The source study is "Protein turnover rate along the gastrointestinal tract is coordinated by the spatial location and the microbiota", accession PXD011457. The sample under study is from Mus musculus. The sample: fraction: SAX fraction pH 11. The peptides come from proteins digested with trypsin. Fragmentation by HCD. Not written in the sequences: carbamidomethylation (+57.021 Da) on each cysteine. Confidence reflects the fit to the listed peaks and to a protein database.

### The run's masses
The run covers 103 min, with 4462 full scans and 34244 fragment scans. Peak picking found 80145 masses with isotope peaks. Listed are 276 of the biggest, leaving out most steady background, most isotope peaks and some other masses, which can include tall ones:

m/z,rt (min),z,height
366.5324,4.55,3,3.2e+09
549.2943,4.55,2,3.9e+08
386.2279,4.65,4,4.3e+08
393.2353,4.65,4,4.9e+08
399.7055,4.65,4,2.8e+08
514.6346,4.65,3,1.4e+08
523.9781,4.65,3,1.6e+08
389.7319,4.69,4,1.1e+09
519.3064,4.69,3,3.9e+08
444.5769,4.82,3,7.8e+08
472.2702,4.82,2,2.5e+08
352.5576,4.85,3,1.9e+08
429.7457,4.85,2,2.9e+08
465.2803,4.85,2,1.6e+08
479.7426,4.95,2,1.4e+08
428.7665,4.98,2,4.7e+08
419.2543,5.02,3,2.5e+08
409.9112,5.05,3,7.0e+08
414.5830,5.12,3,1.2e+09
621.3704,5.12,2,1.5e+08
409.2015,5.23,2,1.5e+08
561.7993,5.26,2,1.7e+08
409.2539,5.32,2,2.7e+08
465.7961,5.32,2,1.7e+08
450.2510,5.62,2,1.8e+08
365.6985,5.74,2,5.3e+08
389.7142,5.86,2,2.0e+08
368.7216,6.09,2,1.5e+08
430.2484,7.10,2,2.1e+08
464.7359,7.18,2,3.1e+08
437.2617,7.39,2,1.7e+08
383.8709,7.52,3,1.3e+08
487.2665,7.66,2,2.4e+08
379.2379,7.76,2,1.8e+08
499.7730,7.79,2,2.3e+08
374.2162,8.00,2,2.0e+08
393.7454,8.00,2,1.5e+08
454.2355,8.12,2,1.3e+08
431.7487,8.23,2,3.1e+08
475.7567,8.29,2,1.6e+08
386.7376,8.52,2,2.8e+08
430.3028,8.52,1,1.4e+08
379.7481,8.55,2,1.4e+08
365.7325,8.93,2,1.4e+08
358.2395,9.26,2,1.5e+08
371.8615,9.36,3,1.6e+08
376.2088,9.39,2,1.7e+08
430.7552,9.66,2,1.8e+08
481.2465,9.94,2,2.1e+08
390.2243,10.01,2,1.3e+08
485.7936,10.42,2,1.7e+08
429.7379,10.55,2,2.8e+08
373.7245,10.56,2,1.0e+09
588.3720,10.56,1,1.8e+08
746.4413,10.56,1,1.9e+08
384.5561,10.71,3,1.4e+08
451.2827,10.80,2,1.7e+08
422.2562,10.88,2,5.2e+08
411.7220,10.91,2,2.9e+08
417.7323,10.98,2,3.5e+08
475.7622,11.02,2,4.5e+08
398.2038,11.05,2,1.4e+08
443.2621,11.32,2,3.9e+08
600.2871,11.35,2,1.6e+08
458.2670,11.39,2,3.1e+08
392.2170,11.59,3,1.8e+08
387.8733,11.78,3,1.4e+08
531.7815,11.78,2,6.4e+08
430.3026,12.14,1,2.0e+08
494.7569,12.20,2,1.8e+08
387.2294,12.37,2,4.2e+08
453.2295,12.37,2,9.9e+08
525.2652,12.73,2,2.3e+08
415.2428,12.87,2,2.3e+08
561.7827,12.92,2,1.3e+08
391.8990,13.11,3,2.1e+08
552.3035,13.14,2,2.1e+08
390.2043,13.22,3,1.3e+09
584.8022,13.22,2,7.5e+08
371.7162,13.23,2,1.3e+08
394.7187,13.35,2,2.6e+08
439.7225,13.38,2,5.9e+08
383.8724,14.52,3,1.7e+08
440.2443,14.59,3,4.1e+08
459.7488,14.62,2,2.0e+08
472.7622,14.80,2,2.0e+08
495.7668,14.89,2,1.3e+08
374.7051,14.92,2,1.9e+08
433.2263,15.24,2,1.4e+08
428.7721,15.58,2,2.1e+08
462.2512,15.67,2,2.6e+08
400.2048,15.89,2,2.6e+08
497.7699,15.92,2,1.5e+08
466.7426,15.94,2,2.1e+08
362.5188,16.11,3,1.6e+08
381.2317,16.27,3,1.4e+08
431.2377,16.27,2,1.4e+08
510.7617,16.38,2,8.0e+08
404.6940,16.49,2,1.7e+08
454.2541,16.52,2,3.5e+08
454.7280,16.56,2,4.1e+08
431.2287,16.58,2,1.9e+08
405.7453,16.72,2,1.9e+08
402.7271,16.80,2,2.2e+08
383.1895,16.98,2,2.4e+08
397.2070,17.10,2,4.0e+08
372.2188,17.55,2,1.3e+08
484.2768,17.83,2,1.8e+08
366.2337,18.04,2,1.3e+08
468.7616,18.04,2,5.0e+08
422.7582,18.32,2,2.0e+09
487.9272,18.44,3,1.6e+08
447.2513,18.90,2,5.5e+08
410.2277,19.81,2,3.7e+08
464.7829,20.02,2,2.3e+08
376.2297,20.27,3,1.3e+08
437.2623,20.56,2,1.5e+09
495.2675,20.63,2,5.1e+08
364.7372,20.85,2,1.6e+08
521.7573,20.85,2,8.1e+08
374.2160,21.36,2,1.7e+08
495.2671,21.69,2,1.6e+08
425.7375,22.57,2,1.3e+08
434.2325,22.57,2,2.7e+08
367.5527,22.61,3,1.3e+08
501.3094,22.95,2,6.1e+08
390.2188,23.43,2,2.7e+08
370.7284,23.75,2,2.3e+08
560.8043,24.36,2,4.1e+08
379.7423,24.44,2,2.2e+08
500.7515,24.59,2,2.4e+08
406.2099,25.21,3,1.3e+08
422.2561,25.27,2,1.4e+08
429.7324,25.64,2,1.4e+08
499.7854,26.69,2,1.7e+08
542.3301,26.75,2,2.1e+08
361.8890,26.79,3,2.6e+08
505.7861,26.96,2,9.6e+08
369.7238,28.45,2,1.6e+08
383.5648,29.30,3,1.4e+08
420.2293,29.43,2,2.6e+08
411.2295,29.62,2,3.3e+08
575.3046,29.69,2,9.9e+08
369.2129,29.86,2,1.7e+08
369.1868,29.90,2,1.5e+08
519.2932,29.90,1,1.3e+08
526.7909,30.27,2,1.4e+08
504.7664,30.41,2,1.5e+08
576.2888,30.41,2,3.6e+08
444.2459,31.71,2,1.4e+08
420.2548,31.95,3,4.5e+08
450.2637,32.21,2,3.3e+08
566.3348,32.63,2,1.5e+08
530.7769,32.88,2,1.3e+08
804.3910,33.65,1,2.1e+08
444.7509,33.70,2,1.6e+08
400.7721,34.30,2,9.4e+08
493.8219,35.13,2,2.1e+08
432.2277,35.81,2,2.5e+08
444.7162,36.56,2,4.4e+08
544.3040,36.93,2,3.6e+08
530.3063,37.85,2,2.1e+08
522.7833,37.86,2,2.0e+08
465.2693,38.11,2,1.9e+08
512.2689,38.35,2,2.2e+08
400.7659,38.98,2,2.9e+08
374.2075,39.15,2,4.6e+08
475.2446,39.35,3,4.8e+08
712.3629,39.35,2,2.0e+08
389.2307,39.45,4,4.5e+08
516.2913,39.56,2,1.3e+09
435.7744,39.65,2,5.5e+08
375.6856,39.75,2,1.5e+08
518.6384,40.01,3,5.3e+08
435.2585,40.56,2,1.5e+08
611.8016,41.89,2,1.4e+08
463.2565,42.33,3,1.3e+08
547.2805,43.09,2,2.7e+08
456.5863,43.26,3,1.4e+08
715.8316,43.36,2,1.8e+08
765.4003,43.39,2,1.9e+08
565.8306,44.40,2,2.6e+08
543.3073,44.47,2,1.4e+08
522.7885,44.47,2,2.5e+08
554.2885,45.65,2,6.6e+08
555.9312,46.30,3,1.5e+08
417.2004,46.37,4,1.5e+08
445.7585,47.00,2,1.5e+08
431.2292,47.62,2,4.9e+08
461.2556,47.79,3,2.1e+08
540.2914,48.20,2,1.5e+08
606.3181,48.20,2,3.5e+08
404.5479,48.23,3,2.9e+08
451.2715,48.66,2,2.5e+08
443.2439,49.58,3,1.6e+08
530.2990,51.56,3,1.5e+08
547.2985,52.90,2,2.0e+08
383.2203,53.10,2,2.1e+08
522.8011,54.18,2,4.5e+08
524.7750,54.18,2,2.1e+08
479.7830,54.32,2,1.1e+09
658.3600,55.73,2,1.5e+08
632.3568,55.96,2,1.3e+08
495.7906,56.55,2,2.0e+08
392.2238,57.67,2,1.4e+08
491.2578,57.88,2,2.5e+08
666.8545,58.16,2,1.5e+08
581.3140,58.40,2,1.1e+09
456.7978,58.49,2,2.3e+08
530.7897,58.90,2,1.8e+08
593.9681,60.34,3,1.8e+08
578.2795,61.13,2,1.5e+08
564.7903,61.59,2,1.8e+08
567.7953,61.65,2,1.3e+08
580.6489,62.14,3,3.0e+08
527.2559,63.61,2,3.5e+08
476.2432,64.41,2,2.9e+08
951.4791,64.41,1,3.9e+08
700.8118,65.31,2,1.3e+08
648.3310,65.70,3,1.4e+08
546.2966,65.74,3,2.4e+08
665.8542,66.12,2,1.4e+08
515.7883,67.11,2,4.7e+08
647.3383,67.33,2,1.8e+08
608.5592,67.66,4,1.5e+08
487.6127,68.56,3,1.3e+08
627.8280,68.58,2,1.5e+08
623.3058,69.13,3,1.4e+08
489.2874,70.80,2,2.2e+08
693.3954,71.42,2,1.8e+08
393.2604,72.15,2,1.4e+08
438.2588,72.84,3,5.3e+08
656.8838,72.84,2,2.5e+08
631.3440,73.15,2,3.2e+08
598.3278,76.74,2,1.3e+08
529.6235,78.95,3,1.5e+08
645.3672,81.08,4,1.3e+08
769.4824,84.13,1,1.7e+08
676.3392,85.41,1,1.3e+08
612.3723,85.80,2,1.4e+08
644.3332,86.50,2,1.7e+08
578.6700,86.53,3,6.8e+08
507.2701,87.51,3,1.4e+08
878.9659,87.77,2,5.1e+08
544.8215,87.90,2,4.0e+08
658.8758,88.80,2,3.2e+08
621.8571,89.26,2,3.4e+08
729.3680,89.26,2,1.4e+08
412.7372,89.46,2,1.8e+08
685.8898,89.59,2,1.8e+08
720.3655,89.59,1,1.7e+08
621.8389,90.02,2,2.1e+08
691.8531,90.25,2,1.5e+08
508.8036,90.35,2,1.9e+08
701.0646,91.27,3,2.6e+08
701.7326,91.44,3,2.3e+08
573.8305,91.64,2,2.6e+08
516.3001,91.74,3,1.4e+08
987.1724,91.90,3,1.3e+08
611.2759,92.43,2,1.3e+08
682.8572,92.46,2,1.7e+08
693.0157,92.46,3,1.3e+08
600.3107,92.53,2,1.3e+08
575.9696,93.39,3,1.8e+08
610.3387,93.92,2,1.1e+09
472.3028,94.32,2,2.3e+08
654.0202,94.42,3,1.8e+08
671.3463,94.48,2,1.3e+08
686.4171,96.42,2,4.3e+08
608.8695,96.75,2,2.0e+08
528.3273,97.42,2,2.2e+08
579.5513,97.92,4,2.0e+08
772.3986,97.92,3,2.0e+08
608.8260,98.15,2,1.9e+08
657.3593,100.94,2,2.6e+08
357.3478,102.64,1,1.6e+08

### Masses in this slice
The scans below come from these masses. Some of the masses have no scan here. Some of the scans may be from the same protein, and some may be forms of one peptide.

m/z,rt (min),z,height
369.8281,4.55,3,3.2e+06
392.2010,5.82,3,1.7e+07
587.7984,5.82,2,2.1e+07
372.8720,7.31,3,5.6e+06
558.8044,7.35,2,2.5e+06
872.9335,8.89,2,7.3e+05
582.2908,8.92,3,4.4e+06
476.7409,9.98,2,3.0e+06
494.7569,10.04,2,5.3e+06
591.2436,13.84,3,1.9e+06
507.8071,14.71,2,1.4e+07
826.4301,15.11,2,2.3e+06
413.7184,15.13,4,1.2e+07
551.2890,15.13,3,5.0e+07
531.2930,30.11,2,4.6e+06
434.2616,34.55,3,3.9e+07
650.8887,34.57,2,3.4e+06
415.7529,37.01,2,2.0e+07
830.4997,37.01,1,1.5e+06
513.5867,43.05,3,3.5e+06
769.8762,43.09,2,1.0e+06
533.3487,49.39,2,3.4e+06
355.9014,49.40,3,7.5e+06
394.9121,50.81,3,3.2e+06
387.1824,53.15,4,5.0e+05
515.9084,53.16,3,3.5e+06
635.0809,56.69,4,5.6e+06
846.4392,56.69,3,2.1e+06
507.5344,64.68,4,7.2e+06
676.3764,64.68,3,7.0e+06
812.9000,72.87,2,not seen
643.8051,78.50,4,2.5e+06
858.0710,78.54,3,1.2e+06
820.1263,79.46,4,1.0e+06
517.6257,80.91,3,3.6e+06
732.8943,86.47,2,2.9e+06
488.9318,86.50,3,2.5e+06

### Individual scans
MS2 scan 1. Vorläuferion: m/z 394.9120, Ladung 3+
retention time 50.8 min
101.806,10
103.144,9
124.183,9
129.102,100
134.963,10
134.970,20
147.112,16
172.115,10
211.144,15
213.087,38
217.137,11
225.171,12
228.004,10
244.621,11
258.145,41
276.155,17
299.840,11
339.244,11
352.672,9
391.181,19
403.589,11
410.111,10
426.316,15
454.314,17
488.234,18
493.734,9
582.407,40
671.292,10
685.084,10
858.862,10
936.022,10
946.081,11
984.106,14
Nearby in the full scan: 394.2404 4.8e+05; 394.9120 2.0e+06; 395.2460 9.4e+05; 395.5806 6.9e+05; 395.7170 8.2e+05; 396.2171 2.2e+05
Proposed peptide: RLAIKLPDEK [99%]
Protein: ATP-dependent 6-phosphofructokinase, platelet type (Pfkp, Q9WUA3)
Fragment annotation:
* 129.102 = y1-H2O
* 258.145 = y2-H2O
* 582.407 = b5
* 391.181 = y3
* 488.234 = y4
* 454.314 = b4
* 276.155 = y2
* 147.112 = y1
* 426.316 = a4
* 244.621 = y4 2+
* 339.244 = b6-H2O 2+

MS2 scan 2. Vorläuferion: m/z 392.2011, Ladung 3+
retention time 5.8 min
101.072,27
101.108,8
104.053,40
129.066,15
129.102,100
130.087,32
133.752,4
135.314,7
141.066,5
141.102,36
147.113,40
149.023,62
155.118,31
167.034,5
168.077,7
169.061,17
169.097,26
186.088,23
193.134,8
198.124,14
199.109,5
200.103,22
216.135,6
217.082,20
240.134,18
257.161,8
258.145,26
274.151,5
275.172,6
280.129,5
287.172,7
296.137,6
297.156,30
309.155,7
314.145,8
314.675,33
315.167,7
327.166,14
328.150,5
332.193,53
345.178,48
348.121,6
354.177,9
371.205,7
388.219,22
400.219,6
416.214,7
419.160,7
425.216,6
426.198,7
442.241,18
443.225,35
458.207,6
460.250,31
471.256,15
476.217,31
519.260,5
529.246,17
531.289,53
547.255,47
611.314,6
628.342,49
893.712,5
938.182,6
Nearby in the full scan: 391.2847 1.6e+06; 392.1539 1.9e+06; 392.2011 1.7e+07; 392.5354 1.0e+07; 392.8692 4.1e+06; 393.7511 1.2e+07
Proposed peptide: KSEMAPAQGQK [99%]
Protein: Ribosome-binding protein 1 (Rrbp1, Q99PL5)
Fragment annotation:
* 129.102 = y1-H2O
* 531.289 = y5
* 332.193 = y3
* 628.342 = y6
* 345.178 = b3
* 547.255 = b5
* 147.113 = y1
* 104.053 = Imm-M
* 141.102 = internal AP-CO
* 443.225 = y4-NH3
* 314.675 = y6 2+
* 130.087 = y1-NH3
* 476.217 = b4
* 460.250 = y4
* 297.156 = internal PAQ
* 101.072 = Imm-Q
* 169.097 = internal AP
* 258.145 = y2-NH3
* 186.088 = internal QG
* 200.103 = internal AQ
* 217.082 = internal SE
* 442.241 = y4-H2O
* 240.134 = internal APA
* 529.246 = b5-H2O
* 327.166 = b3-H2O
* 198.124 = b2-H2O
* 354.177 = internal PAQG
* 314.145 = b6-NH3 2+
* 101.108 = a1
* 257.161 = y2-H2O
* 419.160 = internal SEMA
* 315.167 = y3-NH3
* 275.172 = y2
* 348.121 = internal SEM
* 611.314 = y6-NH3
* 216.135 = b2
* 458.207 = b4-H2O
* 328.150 = b3-NH3
* 519.260 = a5
* 199.109 = b2-NH3

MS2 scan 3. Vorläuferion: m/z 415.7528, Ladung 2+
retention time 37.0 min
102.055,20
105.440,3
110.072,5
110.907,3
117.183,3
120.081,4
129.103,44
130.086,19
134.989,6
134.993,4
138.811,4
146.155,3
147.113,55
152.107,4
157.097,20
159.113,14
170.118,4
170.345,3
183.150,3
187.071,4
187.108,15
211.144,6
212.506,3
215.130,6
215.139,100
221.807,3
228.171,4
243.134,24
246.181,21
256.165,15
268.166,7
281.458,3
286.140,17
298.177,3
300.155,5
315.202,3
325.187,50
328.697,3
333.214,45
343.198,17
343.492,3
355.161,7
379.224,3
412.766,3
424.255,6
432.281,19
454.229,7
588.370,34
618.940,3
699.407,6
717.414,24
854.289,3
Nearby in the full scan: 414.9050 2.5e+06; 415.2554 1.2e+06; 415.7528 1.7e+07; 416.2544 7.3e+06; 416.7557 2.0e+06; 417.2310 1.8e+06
Proposed peptide: LEGVVSVK [99%]
Protein: ATP-binding cassette sub-family C member 3 (Abcc3, B2RX12)
Fragment annotation:
* 215.139 = a2
* 147.113 = y1
* 333.214 = y3
* 129.103 = y1-H2O
* 588.370 = y6
* 243.134 = b2
* 717.414 = y7
* 246.181 = y2
* 102.055 = Imm-E
* 157.097 = internal GV
* 432.281 = y4
* 130.086 = y1-NH3
* 343.198 = internal GVVS
* 286.140 = internal EGV
* 256.165 = internal GVV
* 187.108 = internal VS
* 159.113 = internal VS-CO
* 699.407 = y7-H2O
* 300.155 = b3
* 187.071 = internal EG
* 228.171 = y2-H2O
* 315.202 = y3-H2O

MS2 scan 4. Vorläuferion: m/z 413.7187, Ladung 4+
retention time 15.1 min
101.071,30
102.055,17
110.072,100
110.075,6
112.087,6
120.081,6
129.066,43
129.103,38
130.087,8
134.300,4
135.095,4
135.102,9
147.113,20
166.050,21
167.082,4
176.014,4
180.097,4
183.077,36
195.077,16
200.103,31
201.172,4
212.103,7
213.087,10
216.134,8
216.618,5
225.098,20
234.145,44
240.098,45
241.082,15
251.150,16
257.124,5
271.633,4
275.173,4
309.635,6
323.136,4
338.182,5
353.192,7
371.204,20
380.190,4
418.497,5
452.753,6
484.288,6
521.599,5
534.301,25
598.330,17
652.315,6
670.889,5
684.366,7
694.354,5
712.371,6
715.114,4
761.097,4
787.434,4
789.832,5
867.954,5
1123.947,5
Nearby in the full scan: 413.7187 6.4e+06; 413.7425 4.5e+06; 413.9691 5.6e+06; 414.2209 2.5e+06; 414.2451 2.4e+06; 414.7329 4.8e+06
Proposed peptide: AQEQQQRVAELHSK [99%]
Protein: Ribosome-binding protein 1 (Rrbp1, Q99PL5)
Fragment annotation:
* 110.072 = Imm-H
* 234.145 = y2
* 129.103 = y1-H2O
* 183.077 = b2-NH3
* 200.103 = b2
* 101.071 = Imm-Q
* 534.301 = y9 2+
* 225.098 = internal HS
* 371.204 = y3
* 147.113 = y1
* 102.055 = Imm-E
* 598.330 = y10 2+
* 251.150 = internal LH
* 216.134 = y2-H2O
* 130.087 = y1-NH3
* 353.192 = y3-H2O
* 684.366 = y6
* 484.288 = y4
* 112.087 = Imm-R-NH3
* 338.182 = internal LHS
* 257.124 = internal QQ
* 380.190 = internal ELH

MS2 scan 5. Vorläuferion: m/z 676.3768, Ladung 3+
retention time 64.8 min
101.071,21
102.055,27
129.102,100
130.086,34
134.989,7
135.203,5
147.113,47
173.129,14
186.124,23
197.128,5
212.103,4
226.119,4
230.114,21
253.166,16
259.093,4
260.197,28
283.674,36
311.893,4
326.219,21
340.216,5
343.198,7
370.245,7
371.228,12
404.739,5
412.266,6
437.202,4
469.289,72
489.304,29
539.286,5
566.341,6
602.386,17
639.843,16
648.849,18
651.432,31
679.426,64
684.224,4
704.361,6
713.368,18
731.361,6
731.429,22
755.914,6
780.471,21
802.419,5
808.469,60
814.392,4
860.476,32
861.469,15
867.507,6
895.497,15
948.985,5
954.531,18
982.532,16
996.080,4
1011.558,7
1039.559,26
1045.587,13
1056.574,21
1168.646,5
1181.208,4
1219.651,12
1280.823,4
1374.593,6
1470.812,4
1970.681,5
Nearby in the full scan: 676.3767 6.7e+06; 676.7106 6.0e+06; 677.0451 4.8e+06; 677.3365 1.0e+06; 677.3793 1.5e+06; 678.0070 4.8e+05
Proposed peptide: LRAAGPLESSGKEEITQLK [99%]
Protein: Ribosome-binding protein 1 (Rrbp1, Q99PL5)
Fragment annotation:
* 129.102 = y1-H2O
* 469.289 = b5
* 679.426 = b7
* 808.469 = b8
* 147.113 = y1
* 283.674 = b6 2+
* 130.086 = y1-NH3
* 860.476 = y7
* 651.432 = a7
* 489.304 = y4
* 260.197 = y2
* 102.055 = Imm-E
* 1039.559 = b11
* 186.124 = internal GK
* 731.429 = y6
* 101.071 = Imm-Q
* 780.471 = a8
* 230.114 = internal TQ
* 648.849 = b13 2+
* 713.368 = b14 2+
* 954.531 = a10
* 602.386 = y5
* 982.532 = b10
* 253.166 = b2-NH3
* 639.843 = b13-H2O 2+
* 895.497 = b9
* 1045.587 = y9
* 371.228 = y3-NH3
* 1219.651 = y11
* 370.245 = y3-H2O
* 343.198 = internal ITQ
* 1011.558 = a11
* 566.341 = b6
* 867.507 = a9
* 412.266 = b4
* 704.361 = b14-H2O 2+
* 404.739 = b8 2+
* 340.216 = b7 2+
* 259.093 = internal EE
* 212.103 = internal TQ-H2O
* 226.119 = internal AGP

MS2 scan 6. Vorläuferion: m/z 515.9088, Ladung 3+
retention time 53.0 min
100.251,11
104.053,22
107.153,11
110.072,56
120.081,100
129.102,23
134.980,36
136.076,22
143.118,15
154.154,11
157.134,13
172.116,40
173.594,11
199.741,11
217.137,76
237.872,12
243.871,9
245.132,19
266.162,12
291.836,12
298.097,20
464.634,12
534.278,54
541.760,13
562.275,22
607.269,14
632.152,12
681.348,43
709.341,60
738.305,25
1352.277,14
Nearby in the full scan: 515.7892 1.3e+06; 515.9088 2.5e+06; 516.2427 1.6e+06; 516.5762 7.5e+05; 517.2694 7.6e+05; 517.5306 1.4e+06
Proposed peptide: NRGYAFVMYCHK [90%]
Protein: RNA-binding protein 47 (Rbm47, Q91WT8)
Fragment annotation:
* 120.081 = Imm-F
* 709.341 = b6
* 110.072 = Imm-H
* 534.278 = a5
* 681.348 = a6
* 738.305 = y5
* 129.102 = y1-H2O
* 104.053 = Imm-M
* 136.076 = Imm-Y
* 562.275 = b5
* 607.269 = y4
* 266.162 = y2-H2O

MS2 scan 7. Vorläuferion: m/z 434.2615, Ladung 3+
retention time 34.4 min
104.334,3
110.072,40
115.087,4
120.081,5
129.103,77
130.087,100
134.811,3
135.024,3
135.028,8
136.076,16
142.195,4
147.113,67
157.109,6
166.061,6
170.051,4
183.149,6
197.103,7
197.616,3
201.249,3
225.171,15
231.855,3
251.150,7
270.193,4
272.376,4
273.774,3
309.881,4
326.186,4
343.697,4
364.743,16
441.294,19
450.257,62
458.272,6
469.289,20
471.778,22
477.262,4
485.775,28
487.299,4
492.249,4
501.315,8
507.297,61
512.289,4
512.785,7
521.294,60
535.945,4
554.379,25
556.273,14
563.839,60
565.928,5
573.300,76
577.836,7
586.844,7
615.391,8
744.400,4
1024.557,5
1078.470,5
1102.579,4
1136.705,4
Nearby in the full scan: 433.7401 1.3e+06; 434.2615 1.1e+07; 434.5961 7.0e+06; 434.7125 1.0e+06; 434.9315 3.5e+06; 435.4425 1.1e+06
Proposed peptide: RLTSDLGRAAIK [99%]
Protein: Ribosome-binding protein 1 (Rrbp1, Q99PL5)
Fragment annotation:
* 130.087 = y1-NH3
* 129.103 = y1-H2O
* 573.300 = b5
* 147.113 = y1
* 450.257 = b8 2+
* 563.839 = y11-H2O 2+
* 521.294 = b10 2+
* 485.775 = b9 2+
* 364.743 = y7 2+
* 556.273 = b5-NH3
* 615.391 = y6
* 512.785 = b10-NH3 2+
* 577.836 = b11 2+
* 458.272 = b4
* 1024.557 = b10-NH3
* 512.289 = b10-H2O 2+
* 477.262 = b9-NH3 2+
* 270.193 = b2
* 343.697 = b6 2+

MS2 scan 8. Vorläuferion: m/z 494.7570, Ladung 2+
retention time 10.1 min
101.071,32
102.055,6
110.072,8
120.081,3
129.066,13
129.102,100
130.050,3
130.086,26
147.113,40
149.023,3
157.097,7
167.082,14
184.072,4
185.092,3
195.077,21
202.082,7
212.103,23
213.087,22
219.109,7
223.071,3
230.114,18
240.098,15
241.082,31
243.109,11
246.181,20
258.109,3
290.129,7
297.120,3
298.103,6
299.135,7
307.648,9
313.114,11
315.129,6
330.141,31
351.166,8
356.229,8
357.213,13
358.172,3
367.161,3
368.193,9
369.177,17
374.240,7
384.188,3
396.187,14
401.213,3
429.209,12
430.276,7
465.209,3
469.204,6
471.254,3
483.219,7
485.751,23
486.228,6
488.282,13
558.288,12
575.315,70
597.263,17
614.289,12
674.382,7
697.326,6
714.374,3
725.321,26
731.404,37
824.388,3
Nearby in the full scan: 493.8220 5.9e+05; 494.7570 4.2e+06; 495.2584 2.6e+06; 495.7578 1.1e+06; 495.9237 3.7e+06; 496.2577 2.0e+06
Proposed peptide: QEGVSNQVK [99%]
Protein: Ribosome-binding protein 1 (Rrbp1, Q99PL5)
Fragment annotation:
* 129.102 = y1-H2O
* 575.315 = y5
* 147.113 = y1
* 731.404 = y7
* 101.071 = a1
* 330.141 = internal SNQ
* 241.082 = b2-NH3
* 130.086 = y1-NH3
* 725.321 = b7-H2O
* 485.751 = precursor-H2O 2+
* 246.181 = y2
* 230.114 = a2
* 597.263 = b6-H2O
* 240.098 = b2-H2O
* 396.187 = b4-H2O
* 488.282 = y4
* 357.213 = y3-NH3
* 558.288 = y5-NH3
* 429.209 = internal VSNQ
* 243.109 = internal NQ
* 356.229 = y3-H2O
* 674.382 = y6
* 202.082 = internal SN
* 374.240 = y3
* 157.097 = internal GV
* 483.219 = b5-H2O
* 102.055 = Imm-E
* 298.103 = b3-NH3
* 315.129 = b3
* 184.072 = internal SN-H2O
* 258.109 = b2
* 297.120 = b3-H2O
* 714.374 = y7-NH3
* 824.388 = b8-H2O
* 471.254 = y4-NH3
* 358.172 = internal GVSN

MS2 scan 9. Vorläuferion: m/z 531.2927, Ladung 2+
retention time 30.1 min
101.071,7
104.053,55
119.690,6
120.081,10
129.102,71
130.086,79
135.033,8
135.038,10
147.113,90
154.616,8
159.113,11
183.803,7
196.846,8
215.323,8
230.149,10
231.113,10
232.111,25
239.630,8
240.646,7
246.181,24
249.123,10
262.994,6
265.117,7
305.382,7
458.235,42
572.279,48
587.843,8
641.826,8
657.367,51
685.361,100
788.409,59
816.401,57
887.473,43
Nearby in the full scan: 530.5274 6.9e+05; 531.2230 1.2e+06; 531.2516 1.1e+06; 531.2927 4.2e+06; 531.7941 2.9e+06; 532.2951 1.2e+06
Proposed peptide: RSVDGGLMVK [99%]
Protein: Afadin (Afdn, Q9QZQ1)
Fragment annotation:
* 685.361 = b7
* 147.113 = y1
* 130.086 = y1-NH3
* 129.102 = y1-H2O
* 788.409 = a8
* 816.401 = b8
* 104.053 = Imm-M
* 657.367 = a7
* 572.279 = b6
* 887.473 = y9-H2O
* 458.235 = b4
* 246.181 = y2
* 249.123 = b5-H2O 2+

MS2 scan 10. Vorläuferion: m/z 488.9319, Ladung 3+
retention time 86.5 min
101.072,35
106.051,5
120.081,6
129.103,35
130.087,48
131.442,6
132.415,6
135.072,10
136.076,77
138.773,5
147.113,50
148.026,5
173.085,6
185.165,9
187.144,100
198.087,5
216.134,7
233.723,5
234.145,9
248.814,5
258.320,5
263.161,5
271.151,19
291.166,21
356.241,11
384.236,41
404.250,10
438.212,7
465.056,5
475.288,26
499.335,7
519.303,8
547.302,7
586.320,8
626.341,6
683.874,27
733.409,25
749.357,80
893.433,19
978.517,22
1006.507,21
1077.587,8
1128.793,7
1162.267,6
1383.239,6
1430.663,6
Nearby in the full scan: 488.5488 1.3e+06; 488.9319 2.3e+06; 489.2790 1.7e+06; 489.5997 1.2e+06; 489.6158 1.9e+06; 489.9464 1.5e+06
Proposed peptide: RNLYSDLQALGSK [99%]
Protein: All-trans-retinol 13,14-reductase (Retsat, Q64FW2)
Fragment annotation:
* 749.357 = b6
* 136.076 = Imm-Y
* 147.113 = y1
* 130.087 = y1-NH3
* 384.236 = b3
* 101.072 = Imm-Q
* 129.103 = y1-H2O
* 475.288 = y5
* 291.166 = y3
* 271.151 = b2
* 356.241 = a3
* 404.250 = y4
* 234.145 = y2
* 586.320 = y6-NH3
* 519.303 = a4
* 547.302 = b4
* 216.134 = y2-H2O

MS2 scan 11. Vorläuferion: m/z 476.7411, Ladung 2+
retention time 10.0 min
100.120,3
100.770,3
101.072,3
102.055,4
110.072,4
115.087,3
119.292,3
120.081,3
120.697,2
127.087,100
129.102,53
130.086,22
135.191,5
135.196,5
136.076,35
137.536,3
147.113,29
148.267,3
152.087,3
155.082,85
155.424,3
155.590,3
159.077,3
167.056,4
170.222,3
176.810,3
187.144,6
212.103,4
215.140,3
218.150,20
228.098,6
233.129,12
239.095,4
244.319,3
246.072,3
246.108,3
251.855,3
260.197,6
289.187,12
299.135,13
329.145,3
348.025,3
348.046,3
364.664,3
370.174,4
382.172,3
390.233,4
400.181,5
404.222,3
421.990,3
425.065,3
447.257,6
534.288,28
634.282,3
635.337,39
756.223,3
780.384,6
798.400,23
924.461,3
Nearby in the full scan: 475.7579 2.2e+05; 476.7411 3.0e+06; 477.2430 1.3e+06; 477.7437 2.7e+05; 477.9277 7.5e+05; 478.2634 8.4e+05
Proposed peptide: GPYTSGTAAK [99%]
Protein: Afadin (Afdn, Q9QZQ1)
Fragment annotation:
* 127.087 = a2
* 155.082 = b2
* 129.102 = y1-H2O
* 635.337 = y7
* 136.076 = Imm-Y
* 147.113 = y1
* 534.288 = y6
* 798.400 = y8
* 130.086 = y1-NH3
* 218.150 = y2
* 289.187 = y3
* 780.384 = y8-H2O
* 228.098 = internal TSG-H2O
* 447.257 = y5
* 390.233 = y4
* 159.077 = internal GT
* 246.108 = internal TSG

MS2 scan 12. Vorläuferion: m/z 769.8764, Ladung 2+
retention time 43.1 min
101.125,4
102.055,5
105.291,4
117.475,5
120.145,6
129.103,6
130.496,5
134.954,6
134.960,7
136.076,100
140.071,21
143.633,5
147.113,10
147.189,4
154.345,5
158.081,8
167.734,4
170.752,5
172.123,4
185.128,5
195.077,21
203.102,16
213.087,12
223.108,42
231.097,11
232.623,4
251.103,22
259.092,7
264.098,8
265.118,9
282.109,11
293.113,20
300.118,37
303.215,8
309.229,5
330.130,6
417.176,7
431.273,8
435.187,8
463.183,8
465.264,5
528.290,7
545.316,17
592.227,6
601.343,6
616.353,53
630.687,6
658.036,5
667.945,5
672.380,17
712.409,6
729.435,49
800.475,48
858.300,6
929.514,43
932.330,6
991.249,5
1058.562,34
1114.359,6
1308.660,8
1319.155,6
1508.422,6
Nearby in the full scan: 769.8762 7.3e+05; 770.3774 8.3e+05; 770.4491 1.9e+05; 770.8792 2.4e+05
Proposed peptide: ETSYEEALANQRK [99%]
Protein: Ribosome-binding protein 1 (Rrbp1, Q99PL5)
Fragment annotation:
* 136.076 = Imm-Y
* 616.353 = y5
* 729.435 = y6
* 800.475 = y7
* 929.514 = y8
* 223.108 = internal SY-CO
* 300.118 = b3-H2O
* 1058.562 = y9
* 251.103 = internal SY
* 293.113 = internal YE
* 545.316 = y4
* 203.102 = a2
* 213.087 = b2-H2O
* 231.097 = b2
* 147.113 = y1
* 265.118 = internal YE-CO
* 1308.660 = y11
* 303.215 = y2
* 431.273 = y3
* 463.183 = b4-H2O
* 259.092 = internal EE
* 528.290 = y4-NH3
* 330.130 = internal EEA
* 592.227 = b5-H2O
* 129.103 = y1-H2O
* 712.409 = y6-NH3
* 465.264 = y8 2+
* 102.055 = a1
* 185.128 = internal AL

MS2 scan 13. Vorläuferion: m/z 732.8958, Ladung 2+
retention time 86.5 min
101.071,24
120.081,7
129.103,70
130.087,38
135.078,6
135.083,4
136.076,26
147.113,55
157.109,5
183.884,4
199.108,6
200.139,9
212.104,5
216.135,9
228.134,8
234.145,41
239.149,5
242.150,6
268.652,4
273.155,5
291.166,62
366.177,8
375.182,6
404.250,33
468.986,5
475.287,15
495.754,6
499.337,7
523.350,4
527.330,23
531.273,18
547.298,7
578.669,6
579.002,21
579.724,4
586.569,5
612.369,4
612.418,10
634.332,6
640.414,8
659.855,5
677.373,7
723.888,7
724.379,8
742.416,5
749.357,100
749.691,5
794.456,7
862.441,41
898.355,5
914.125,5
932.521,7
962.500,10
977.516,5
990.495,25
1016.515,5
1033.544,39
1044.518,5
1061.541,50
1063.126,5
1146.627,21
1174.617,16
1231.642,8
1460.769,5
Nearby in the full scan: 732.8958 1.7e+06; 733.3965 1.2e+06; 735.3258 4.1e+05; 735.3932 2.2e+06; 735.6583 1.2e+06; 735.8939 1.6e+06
The same neutral mass as scan 10, in a different charge state and at about the same time. Shared peaks include that scan's b4, b6, y1, y2, y3, y4 and y5.
Proposed peptide: RNLYSDLQALGSK [99%]
Protein: All-trans-retinol 13,14-reductase (Retsat, Q64FW2)
Fragment annotation:
* 749.357 = b6
* 129.103 = y1-H2O
* 291.166 = y3
* 147.113 = y1
* 1061.541 = b9
* 234.145 = y2
* 862.441 = b7
* 1033.544 = a9
* 130.087 = y1-NH3
* 404.250 = y4
* 136.076 = Imm-Y
* 990.495 = b8
* 101.071 = Imm-Q
* 1146.627 = a10
* 531.273 = b9 2+
* 1174.617 = b10
* 475.287 = y5
* 962.500 = a8
* 200.139 = internal NL-CO
* 216.135 = y2-H2O
* 228.134 = internal NL
* 1231.642 = b11
* 724.379 = precursor-NH3 2+
* 366.177 = b6-H2O 2+
* 547.298 = b4
* 723.888 = precursor-H2O 2+
* 634.332 = b5
* 375.182 = b6 2+
* 495.754 = b8 2+
* 242.150 = internal LQ
* 1044.518 = b9-NH3
* 273.155 = y3-H2O

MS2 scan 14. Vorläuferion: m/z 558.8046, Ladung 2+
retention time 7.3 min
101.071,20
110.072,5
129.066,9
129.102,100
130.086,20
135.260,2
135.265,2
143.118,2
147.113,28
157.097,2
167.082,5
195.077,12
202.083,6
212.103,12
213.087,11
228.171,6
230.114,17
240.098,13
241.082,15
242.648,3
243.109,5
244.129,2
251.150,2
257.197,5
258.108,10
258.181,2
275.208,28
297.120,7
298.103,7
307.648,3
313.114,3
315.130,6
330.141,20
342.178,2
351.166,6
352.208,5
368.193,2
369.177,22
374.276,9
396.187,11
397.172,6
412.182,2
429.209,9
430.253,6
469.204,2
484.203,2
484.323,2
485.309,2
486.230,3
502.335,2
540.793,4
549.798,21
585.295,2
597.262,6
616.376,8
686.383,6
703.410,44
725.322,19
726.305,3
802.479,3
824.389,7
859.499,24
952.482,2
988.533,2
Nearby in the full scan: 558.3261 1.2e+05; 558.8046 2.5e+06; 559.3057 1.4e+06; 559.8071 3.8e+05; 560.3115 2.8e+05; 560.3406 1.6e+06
Relative to scan 8, this peptide measures about 128.10 Da heavier. Shared peaks include that scan's b2, b3 and y1. Moved by the same mass: that scan's y2 to 374.276 (y3 here), y3 to 502.335 (y4 here), y4 to 616.376 (y5 here), y5 to 703.410 (y6 here), y6 to 802.479 (y7 here).
Proposed peptide: QEGVSNQVKK [99%]
Protein: Ribosome-binding protein 1 (Rrbp1, Q99PL5)
Fragment annotation:
* 129.102 = y1-H2O
* 703.410 = y6
* 147.113 = y1
* 275.208 = y2
* 859.499 = y8
* 549.798 = precursor-H2O 2+
* 101.071 = a1
* 330.141 = internal SNQ
* 130.086 = y1-NH3
* 725.322 = b7-H2O
* 230.114 = a2
* 241.082 = b2-NH3
* 240.098 = b2-H2O
* 396.187 = b4-H2O
* 258.108 = b2
* 429.209 = internal VSNQ
* 374.276 = y3
* 616.376 = y5
* 297.120 = b3-H2O
* 298.103 = b3-NH3
* 824.389 = b8-H2O
* 202.083 = internal SN
* 397.172 = b4-NH3
* 686.383 = y6-NH3
* 315.130 = b3
* 430.253 = y8 2+
* 228.171 = internal VK
* 597.262 = b6-H2O
* 257.197 = y2-H2O
* 243.109 = internal NQ
* 352.208 = y6 2+
* 726.305 = b7-NH3
* 802.479 = y7
* 952.482 = b9-H2O
* 484.203 = b5-NH3
* 244.129 = internal GVS
* 485.309 = y4-NH3
* 342.178 = internal NQV
* 157.097 = internal GV
* 988.533 = y9
* 258.181 = y2-NH3
* 484.323 = y4-H2O
* 502.335 = y4

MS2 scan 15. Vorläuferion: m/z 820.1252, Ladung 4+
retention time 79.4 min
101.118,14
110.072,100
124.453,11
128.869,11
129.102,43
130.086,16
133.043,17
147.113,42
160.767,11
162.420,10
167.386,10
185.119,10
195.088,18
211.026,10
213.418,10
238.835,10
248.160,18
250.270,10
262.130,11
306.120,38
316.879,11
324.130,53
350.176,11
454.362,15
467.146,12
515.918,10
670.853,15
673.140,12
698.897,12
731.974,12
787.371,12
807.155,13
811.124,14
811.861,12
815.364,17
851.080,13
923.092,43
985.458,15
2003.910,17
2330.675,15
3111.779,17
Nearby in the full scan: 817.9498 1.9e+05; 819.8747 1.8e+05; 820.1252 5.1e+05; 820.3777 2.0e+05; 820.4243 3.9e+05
Proposed peptide: no reliable match

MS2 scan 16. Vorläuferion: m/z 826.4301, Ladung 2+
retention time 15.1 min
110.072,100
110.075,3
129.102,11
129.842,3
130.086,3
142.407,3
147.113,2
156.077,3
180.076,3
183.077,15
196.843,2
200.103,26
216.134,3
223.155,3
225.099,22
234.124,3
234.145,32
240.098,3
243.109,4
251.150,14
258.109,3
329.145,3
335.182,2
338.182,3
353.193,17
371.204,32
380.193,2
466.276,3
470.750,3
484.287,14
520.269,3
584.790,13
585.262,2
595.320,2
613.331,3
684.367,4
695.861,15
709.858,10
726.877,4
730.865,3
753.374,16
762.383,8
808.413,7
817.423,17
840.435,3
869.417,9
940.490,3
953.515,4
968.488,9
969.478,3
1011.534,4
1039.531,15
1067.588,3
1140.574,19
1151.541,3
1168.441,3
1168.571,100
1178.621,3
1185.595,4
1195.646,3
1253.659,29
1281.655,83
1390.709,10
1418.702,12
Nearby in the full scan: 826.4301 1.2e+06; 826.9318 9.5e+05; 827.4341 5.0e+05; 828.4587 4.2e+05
The same neutral mass as scan 4, at another charge and at about the same time. The peaks in common include that scan's b2, y1, y2, y3, y4 and y6.
Proposed peptide: AQEQQQRVAELHSK [99%]
Protein: Ribosome-binding protein 1 (Rrbp1, Q99PL5)
Fragment annotation:
* 1168.571 = b10
* 110.072 = Imm-H
* 1281.655 = b11
* 371.204 = y3
* 234.145 = y2
* 1253.659 = a11
* 200.103 = b2
* 225.099 = internal HS
* 1140.574 = a10
* 817.423 = precursor-H2O 2+
* 353.193 = y3-H2O
* 753.374 = b13 2+
* 1039.531 = b9
* 183.077 = b2-NH3
* 484.287 = y4
* 251.150 = internal LH
* 584.790 = b10 2+
* 1418.702 = b12
* 129.102 = y1-H2O
* 1390.709 = a12
* 709.858 = b12 2+
* 869.417 = b7
* 968.488 = b8
* 1011.534 = a9
* 726.877 = y12 2+
* 684.367 = y6
* 520.269 = b9 2+
* 130.086 = y1-NH3
* 329.145 = b3
* 466.276 = y4-H2O
* 613.331 = y5
* 1178.621 = y10-NH3
* 338.182 = internal LHS
* 940.490 = a8
* 240.098 = internal QE-H2O
* 1067.588 = y9
* 223.155 = internal LH-CO
* 1151.541 = b10-NH3
* 1195.646 = y10
* 216.134 = y2-H2O
* 258.109 = internal QE
* 595.320 = y5-H2O
* 147.113 = y1
* 585.262 = b5
* 380.193 = internal ELH

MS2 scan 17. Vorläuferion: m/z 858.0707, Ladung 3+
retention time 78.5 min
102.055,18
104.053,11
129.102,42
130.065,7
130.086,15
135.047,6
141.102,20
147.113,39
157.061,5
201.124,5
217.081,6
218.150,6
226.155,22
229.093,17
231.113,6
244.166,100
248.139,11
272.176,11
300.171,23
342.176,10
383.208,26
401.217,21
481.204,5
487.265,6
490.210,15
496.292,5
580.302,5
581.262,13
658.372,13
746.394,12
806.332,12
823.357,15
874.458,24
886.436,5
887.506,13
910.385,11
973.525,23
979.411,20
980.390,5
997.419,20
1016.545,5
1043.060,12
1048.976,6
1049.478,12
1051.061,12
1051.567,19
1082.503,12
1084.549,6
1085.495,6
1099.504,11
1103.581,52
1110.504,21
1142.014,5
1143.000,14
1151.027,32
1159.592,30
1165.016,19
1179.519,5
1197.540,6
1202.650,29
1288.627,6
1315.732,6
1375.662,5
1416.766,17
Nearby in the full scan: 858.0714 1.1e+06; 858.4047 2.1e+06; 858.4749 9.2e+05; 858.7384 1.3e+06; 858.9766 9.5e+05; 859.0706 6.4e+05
Proposed peptide: QFMREMSSLSSEGEVQNRTMPK [99%]
Protein: ATP-binding cassette sub-family C member 3 (Abcc3, B2RX12)
Fragment annotation:
* 244.166 = y2
* 129.102 = y1-H2O
* 147.113 = y1
* 1159.592 = y10
* 874.458 = y7
* 973.525 = y8
* 226.155 = y2-H2O
* 1110.504 = b9
* 979.411 = b8-H2O
* 997.419 = b8
* 1165.016 = b20 2+
* 102.055 = Imm-E
* 130.086 = y1-NH3
* 823.357 = b6
* 490.210 = b8-H2O 2+
* 746.394 = y6
* 806.332 = b6-NH3
* 1049.478 = b18 2+ isotope
* 1099.504 = b19 2+
* 104.053 = Imm-M
* 910.385 = b7
* 248.139 = a2
* 342.176 = internal VQN
* 1288.627 = y11
* 487.265 = y8 2+
* 1048.976 = b18 2+
* 1084.549 = y9-H2O
* 1197.540 = b10
* 217.081 = internal SE
* 201.124 = internal SL
* 980.390 = b8-NH3
* 1179.519 = b10-H2O
* 1375.662 = y12
* 580.302 = y10 2+
Likely also present: LWTLVSEQTRVNAAK, charge 2, m/z 858.48; its peaks: y2 218.150, b2 300.171, b3 401.217, y8 887.506, y9 1016.545, y10 1103.581, y11 1202.650, y12 1315.732

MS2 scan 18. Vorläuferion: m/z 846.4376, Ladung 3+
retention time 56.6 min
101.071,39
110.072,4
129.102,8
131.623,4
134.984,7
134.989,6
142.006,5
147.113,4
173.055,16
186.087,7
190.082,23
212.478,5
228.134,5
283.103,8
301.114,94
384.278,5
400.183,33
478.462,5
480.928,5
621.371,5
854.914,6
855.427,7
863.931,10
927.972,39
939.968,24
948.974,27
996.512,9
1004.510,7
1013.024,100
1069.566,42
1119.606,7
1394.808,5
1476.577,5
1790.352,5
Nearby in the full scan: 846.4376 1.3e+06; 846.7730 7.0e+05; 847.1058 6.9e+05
Proposed peptide: DGQVIGIGAGQQSRIHCTRLAGDK [90%]
Protein: Bifunctional purine biosynthesis protein ATIC (Atic, Q9CWJ9)
Fragment annotation:
* 1013.024 = y19 2+
* 301.114 = b3
* 1069.566 = y20 2+
* 101.071 = Imm-Q
* 927.972 = y17 2+
* 400.183 = b4
* 939.968 = b18 2+
* 173.055 = b2
* 996.512 = b11
* 283.103 = b3-H2O
* 129.102 = y1-H2O
* 1004.510 = y19-NH3 2+
* 855.427 = y15-NH3 2+
* 186.087 = internal GQ
* 228.134 = internal QV
* 110.072 = Imm-H
* 147.113 = y1

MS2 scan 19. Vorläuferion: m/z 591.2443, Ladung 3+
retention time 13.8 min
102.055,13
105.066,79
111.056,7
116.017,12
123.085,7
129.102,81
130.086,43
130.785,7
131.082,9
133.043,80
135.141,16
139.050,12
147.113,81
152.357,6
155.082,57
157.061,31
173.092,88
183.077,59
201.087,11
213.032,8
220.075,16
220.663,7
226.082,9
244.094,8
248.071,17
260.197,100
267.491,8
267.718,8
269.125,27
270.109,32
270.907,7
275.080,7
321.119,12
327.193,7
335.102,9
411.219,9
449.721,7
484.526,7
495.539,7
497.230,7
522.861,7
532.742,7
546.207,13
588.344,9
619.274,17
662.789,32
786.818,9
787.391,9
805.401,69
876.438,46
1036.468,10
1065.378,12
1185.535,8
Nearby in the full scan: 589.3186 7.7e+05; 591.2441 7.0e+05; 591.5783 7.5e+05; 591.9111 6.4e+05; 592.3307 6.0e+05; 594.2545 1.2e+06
Proposed peptide: EASCSSNCAGCGRDIK [99%]
Protein: Actin-binding LIM protein 1 (Ablim1, Q8K4G5)
Fragment annotation:
* 260.197 = y2
* 173.092 = a2
* 147.113 = y1
* 129.102 = y1-H2O
* 133.043 = Imm-C(cam)
* 805.401 = y7
* 183.077 = b2-H2O
* 876.438 = y8
* 130.086 = y1-NH3
* 662.789 = y12 2+
* 270.109 = b3-H2O
* 619.274 = y11 2+
* 248.071 = internal SC
* 220.075 = internal SC-CO
* 102.055 = a1
* 201.087 = b2
* 1036.468 = y9
* 787.391 = y7-H2O
* 588.344 = y5
* 335.102 = internal SCS
* 275.080 = internal NC
* 495.539 = y13 3+

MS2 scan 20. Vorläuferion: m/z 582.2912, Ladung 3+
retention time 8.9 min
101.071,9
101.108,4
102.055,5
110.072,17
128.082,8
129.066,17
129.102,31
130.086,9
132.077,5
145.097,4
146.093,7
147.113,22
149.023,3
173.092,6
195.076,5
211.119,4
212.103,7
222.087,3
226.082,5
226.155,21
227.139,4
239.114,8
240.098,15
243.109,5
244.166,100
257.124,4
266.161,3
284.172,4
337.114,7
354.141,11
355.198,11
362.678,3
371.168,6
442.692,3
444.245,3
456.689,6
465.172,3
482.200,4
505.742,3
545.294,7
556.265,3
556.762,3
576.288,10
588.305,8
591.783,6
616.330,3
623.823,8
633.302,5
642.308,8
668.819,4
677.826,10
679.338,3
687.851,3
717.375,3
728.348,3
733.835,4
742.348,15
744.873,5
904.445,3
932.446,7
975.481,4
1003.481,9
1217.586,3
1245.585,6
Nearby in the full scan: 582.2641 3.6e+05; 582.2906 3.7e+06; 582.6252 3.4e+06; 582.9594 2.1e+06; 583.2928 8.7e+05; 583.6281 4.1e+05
Proposed peptide: QQNQASRSQTATAEPK [99%]
Protein: ATP-binding cassette sub-family C member 3 (Abcc3, B2RX12)
Fragment annotation:
* 244.166 = y2
* 129.102 = y1-H2O
* 147.113 = y1
* 226.155 = y2-H2O
* 240.098 = b2-NH3
* 742.348 = b14-H2O 2+
* 354.141 = b3-NH3
* 355.198 = y3-H2O
* 677.826 = b13-H2O 2+
* 576.288 = precursor-H2O 3+
* 130.086 = y1-NH3
* 101.071 = a1
* 239.114 = b2-H2O
* 588.305 = y11 2+
* 642.308 = b12-H2O 2+
* 623.823 = y12 2+
* 545.294 = y5
* 173.092 = internal TA
* 591.783 = b11-H2O 2+
* 371.168 = b3
* 243.109 = internal QN
* 744.873 = y14 2+
* 102.055 = Imm-E
* 145.097 = internal TA-CO
* 101.108 = Imm-K
* 227.139 = y2-NH3
* 257.124 = b2
* 482.200 = b4-NH3
* 616.330 = y6
* 556.762 = b10-NH3 2+
* 505.742 = b9-H2O 2+
* 679.338 = y13-NH3 2+
* 444.245 = y4
* 687.851 = y13 2+
* 717.375 = y7
* 556.265 = b10-H2O 2+

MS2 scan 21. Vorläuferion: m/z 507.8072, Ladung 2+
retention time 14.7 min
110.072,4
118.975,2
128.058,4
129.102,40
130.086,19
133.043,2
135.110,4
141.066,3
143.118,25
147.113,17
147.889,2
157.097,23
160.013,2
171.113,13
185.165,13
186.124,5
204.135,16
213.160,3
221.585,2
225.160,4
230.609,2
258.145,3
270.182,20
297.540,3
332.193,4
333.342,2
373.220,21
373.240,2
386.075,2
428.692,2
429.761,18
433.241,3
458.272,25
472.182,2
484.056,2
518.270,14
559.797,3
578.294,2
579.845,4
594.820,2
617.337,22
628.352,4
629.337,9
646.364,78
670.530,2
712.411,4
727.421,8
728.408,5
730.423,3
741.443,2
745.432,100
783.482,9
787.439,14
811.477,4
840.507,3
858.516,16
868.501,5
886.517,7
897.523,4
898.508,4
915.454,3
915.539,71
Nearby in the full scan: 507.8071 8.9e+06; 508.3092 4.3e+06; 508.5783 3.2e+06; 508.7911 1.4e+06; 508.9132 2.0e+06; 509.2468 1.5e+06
Proposed peptide: VGIVGRTGAGK [99%]
Protein: ATP-binding cassette sub-family C member 3 (Abcc3, B2RX12) (or a close relative)
Fragment annotation:
* 745.432 = y8
* 646.364 = y7
* 915.539 = y10
* 129.102 = a2
* 458.272 = y10 2+
* 143.118 = internal GI-CO
* 157.097 = b2
* 373.220 = y8 2+
* 270.182 = b3
* 130.086 = y1-NH3
* 429.761 = y9 2+
* 147.113 = y1
* 858.516 = y9
* 204.135 = y2
* 185.165 = internal IV-CO
* 171.113 = internal GI
* 783.482 = a9
* 629.337 = y7-NH3
* 727.421 = y8-H2O
* 186.124 = y2-H2O
* 868.501 = b10
* 728.408 = y8-NH3
* 332.193 = y4
* 628.352 = y7-H2O
* 898.508 = y10-NH3
* 897.523 = y10-H2O
* 811.477 = b9
* 213.160 = internal IV
* 258.145 = y3-NH3
* 433.241 = y5
* 840.507 = y9-H2O

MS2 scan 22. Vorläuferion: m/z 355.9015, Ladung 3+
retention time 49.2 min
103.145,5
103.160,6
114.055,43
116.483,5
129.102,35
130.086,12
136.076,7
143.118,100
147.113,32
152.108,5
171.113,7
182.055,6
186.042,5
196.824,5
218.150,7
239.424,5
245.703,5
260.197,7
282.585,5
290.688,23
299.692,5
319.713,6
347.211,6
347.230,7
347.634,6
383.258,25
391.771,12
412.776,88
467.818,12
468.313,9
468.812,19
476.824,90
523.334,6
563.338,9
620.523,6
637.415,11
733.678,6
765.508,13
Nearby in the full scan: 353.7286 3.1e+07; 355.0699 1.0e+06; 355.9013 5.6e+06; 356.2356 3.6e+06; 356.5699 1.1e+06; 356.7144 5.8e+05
Proposed peptide: [Acetyl]-AGLPRRIIK [99%]
Protein: Ubiquitin-conjugating enzyme E2 N (Ube2n, P61089)
Fragment annotation:
* 476.824 = y8 2+
* 114.055 = b1
* 129.102 = y1-H2O
* 147.113 = y1
* 383.258 = y6-NH3 2+
* 765.508 = y6-NH3
* 130.086 = y1-NH3
* 391.771 = y6 2+
* 468.313 = y8-NH3 2+
* 260.197 = y2
* 347.211 = b6 2+

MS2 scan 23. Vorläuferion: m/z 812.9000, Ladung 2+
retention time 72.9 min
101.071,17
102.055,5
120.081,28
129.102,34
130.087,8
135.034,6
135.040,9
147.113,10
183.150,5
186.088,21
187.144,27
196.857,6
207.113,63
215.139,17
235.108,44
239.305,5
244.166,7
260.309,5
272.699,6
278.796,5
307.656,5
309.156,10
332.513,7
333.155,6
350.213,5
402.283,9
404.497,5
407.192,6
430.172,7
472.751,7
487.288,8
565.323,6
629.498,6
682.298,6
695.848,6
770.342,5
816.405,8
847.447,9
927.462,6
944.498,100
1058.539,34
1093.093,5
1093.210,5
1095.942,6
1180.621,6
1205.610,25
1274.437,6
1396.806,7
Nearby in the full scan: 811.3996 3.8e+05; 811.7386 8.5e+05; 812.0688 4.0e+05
Proposed peptide: SFGQFNPGCVERVK [99%]
Protein: RNA-binding protein 47 (Rbm47, Q91WT8)
Fragment annotation:
* 944.498 = y8
* 207.113 = a2
* 235.108 = b2
* 129.102 = y1-H2O
* 1058.539 = y9
* 120.081 = Imm-F
* 1205.610 = y10
* 186.088 = internal GQ
* 101.071 = Imm-Q
* 147.113 = y1
* 402.283 = y3
* 847.447 = y7
* 130.087 = y1-NH3
* 472.751 = y8 2+
* 333.155 = internal FGQ
* 695.848 = y12 2+
* 102.055 = Imm-E

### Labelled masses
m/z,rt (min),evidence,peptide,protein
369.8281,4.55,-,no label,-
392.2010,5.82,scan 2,KSEMAPAQGQK,Rrbp1
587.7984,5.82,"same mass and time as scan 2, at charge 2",KSEMAPAQGQK,Rrbp1
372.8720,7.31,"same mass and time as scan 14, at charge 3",QEGVSNQVKK,Rrbp1
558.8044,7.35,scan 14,QEGVSNQVKK,Rrbp1
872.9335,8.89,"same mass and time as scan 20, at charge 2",QQNQASRSQTATAEPK,Abcc3
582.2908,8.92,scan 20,QQNQASRSQTATAEPK,Abcc3
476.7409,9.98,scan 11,GPYTSGTAAK,Afdn
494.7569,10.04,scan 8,QEGVSNQVK,Rrbp1
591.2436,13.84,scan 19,EASCSSNCAGCGRDIK,Ablim1
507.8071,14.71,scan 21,VGIVGRTGAGK,Abcc3 (or a close relative)
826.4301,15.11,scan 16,AQEQQQRVAELHSK,Rrbp1
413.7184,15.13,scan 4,AQEQQQRVAELHSK,Rrbp1
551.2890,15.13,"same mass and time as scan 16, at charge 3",AQEQQQRVAELHSK,Rrbp1
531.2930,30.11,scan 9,RSVDGGLMVK,Afdn
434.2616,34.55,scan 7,RLTSDLGRAAIK,Rrbp1
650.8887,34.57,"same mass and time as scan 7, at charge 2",RLTSDLGRAAIK,Rrbp1
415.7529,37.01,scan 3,LEGVVSVK,Abcc3
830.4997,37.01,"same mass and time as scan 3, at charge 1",LEGVVSVK,Abcc3
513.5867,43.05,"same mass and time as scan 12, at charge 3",ETSYEEALANQRK,Rrbp1
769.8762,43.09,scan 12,ETSYEEALANQRK,Rrbp1
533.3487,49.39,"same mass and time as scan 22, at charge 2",[Acetyl]-AGLPRRIIK,Ube2n
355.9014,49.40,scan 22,[Acetyl]-AGLPRRIIK,Ube2n
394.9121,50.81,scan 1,RLAIKLPDEK,Pfkp
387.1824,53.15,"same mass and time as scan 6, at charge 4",NRGYAFVMYCHK,Rbm47
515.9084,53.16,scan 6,NRGYAFVMYCHK,Rbm47
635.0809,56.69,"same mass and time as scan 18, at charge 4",DGQVIGIGAGQQSRIHCTRLAGDK,Atic
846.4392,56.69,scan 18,DGQVIGIGAGQQSRIHCTRLAGDK,Atic
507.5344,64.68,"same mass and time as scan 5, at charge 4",LRAAGPLESSGKEEITQLK,Rrbp1
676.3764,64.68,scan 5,LRAAGPLESSGKEEITQLK,Rrbp1
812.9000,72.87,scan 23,SFGQFNPGCVERVK,Rbm47
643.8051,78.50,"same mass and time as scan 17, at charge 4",QFMREMSSLSSEGEVQNRTMPK,Abcc3
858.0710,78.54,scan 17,QFMREMSSLSSEGEVQNRTMPK,Abcc3
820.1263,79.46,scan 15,no label,-
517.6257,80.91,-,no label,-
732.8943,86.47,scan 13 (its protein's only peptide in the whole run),RNLYSDLQALGSK,Retsat (rests on one peptide)
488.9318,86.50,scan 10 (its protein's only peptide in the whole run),RNLYSDLQALGSK,Retsat (rests on one peptide)

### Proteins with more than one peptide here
- Scans 2, 4, 5, 7, 8, 12, 14 and 16: 7 peptides of Ribosome-binding protein 1 (Rrbp1, Q99PL5). These scans cover residues 35-47, 753-762, 802-812, 1111-1124, 1527-1545 and 1553-1564 of its 1605 residues.
- Scans 3, 17, 20 and 21: 4 peptides of ATP-binding cassette sub-family C member 3 (Abcc3, B2RX12). These scans cover residues 263-278, 680-687, 897-918 and 1315-1325 of its 1523 residues. 1 of the peptides could also come from a close relative.
- Scans 6 and 23: 2 peptides of RNA-binding protein 47 (Rbm47, Q91WT8). These scans cover residues 110-121 and 265-278 of its 590 residues.
- Scans 9 and 11: 2 peptides of Afadin (Afdn, Q9QZQ1). These scans cover residues 511-520 and 1187-1196 of its 1820 residues.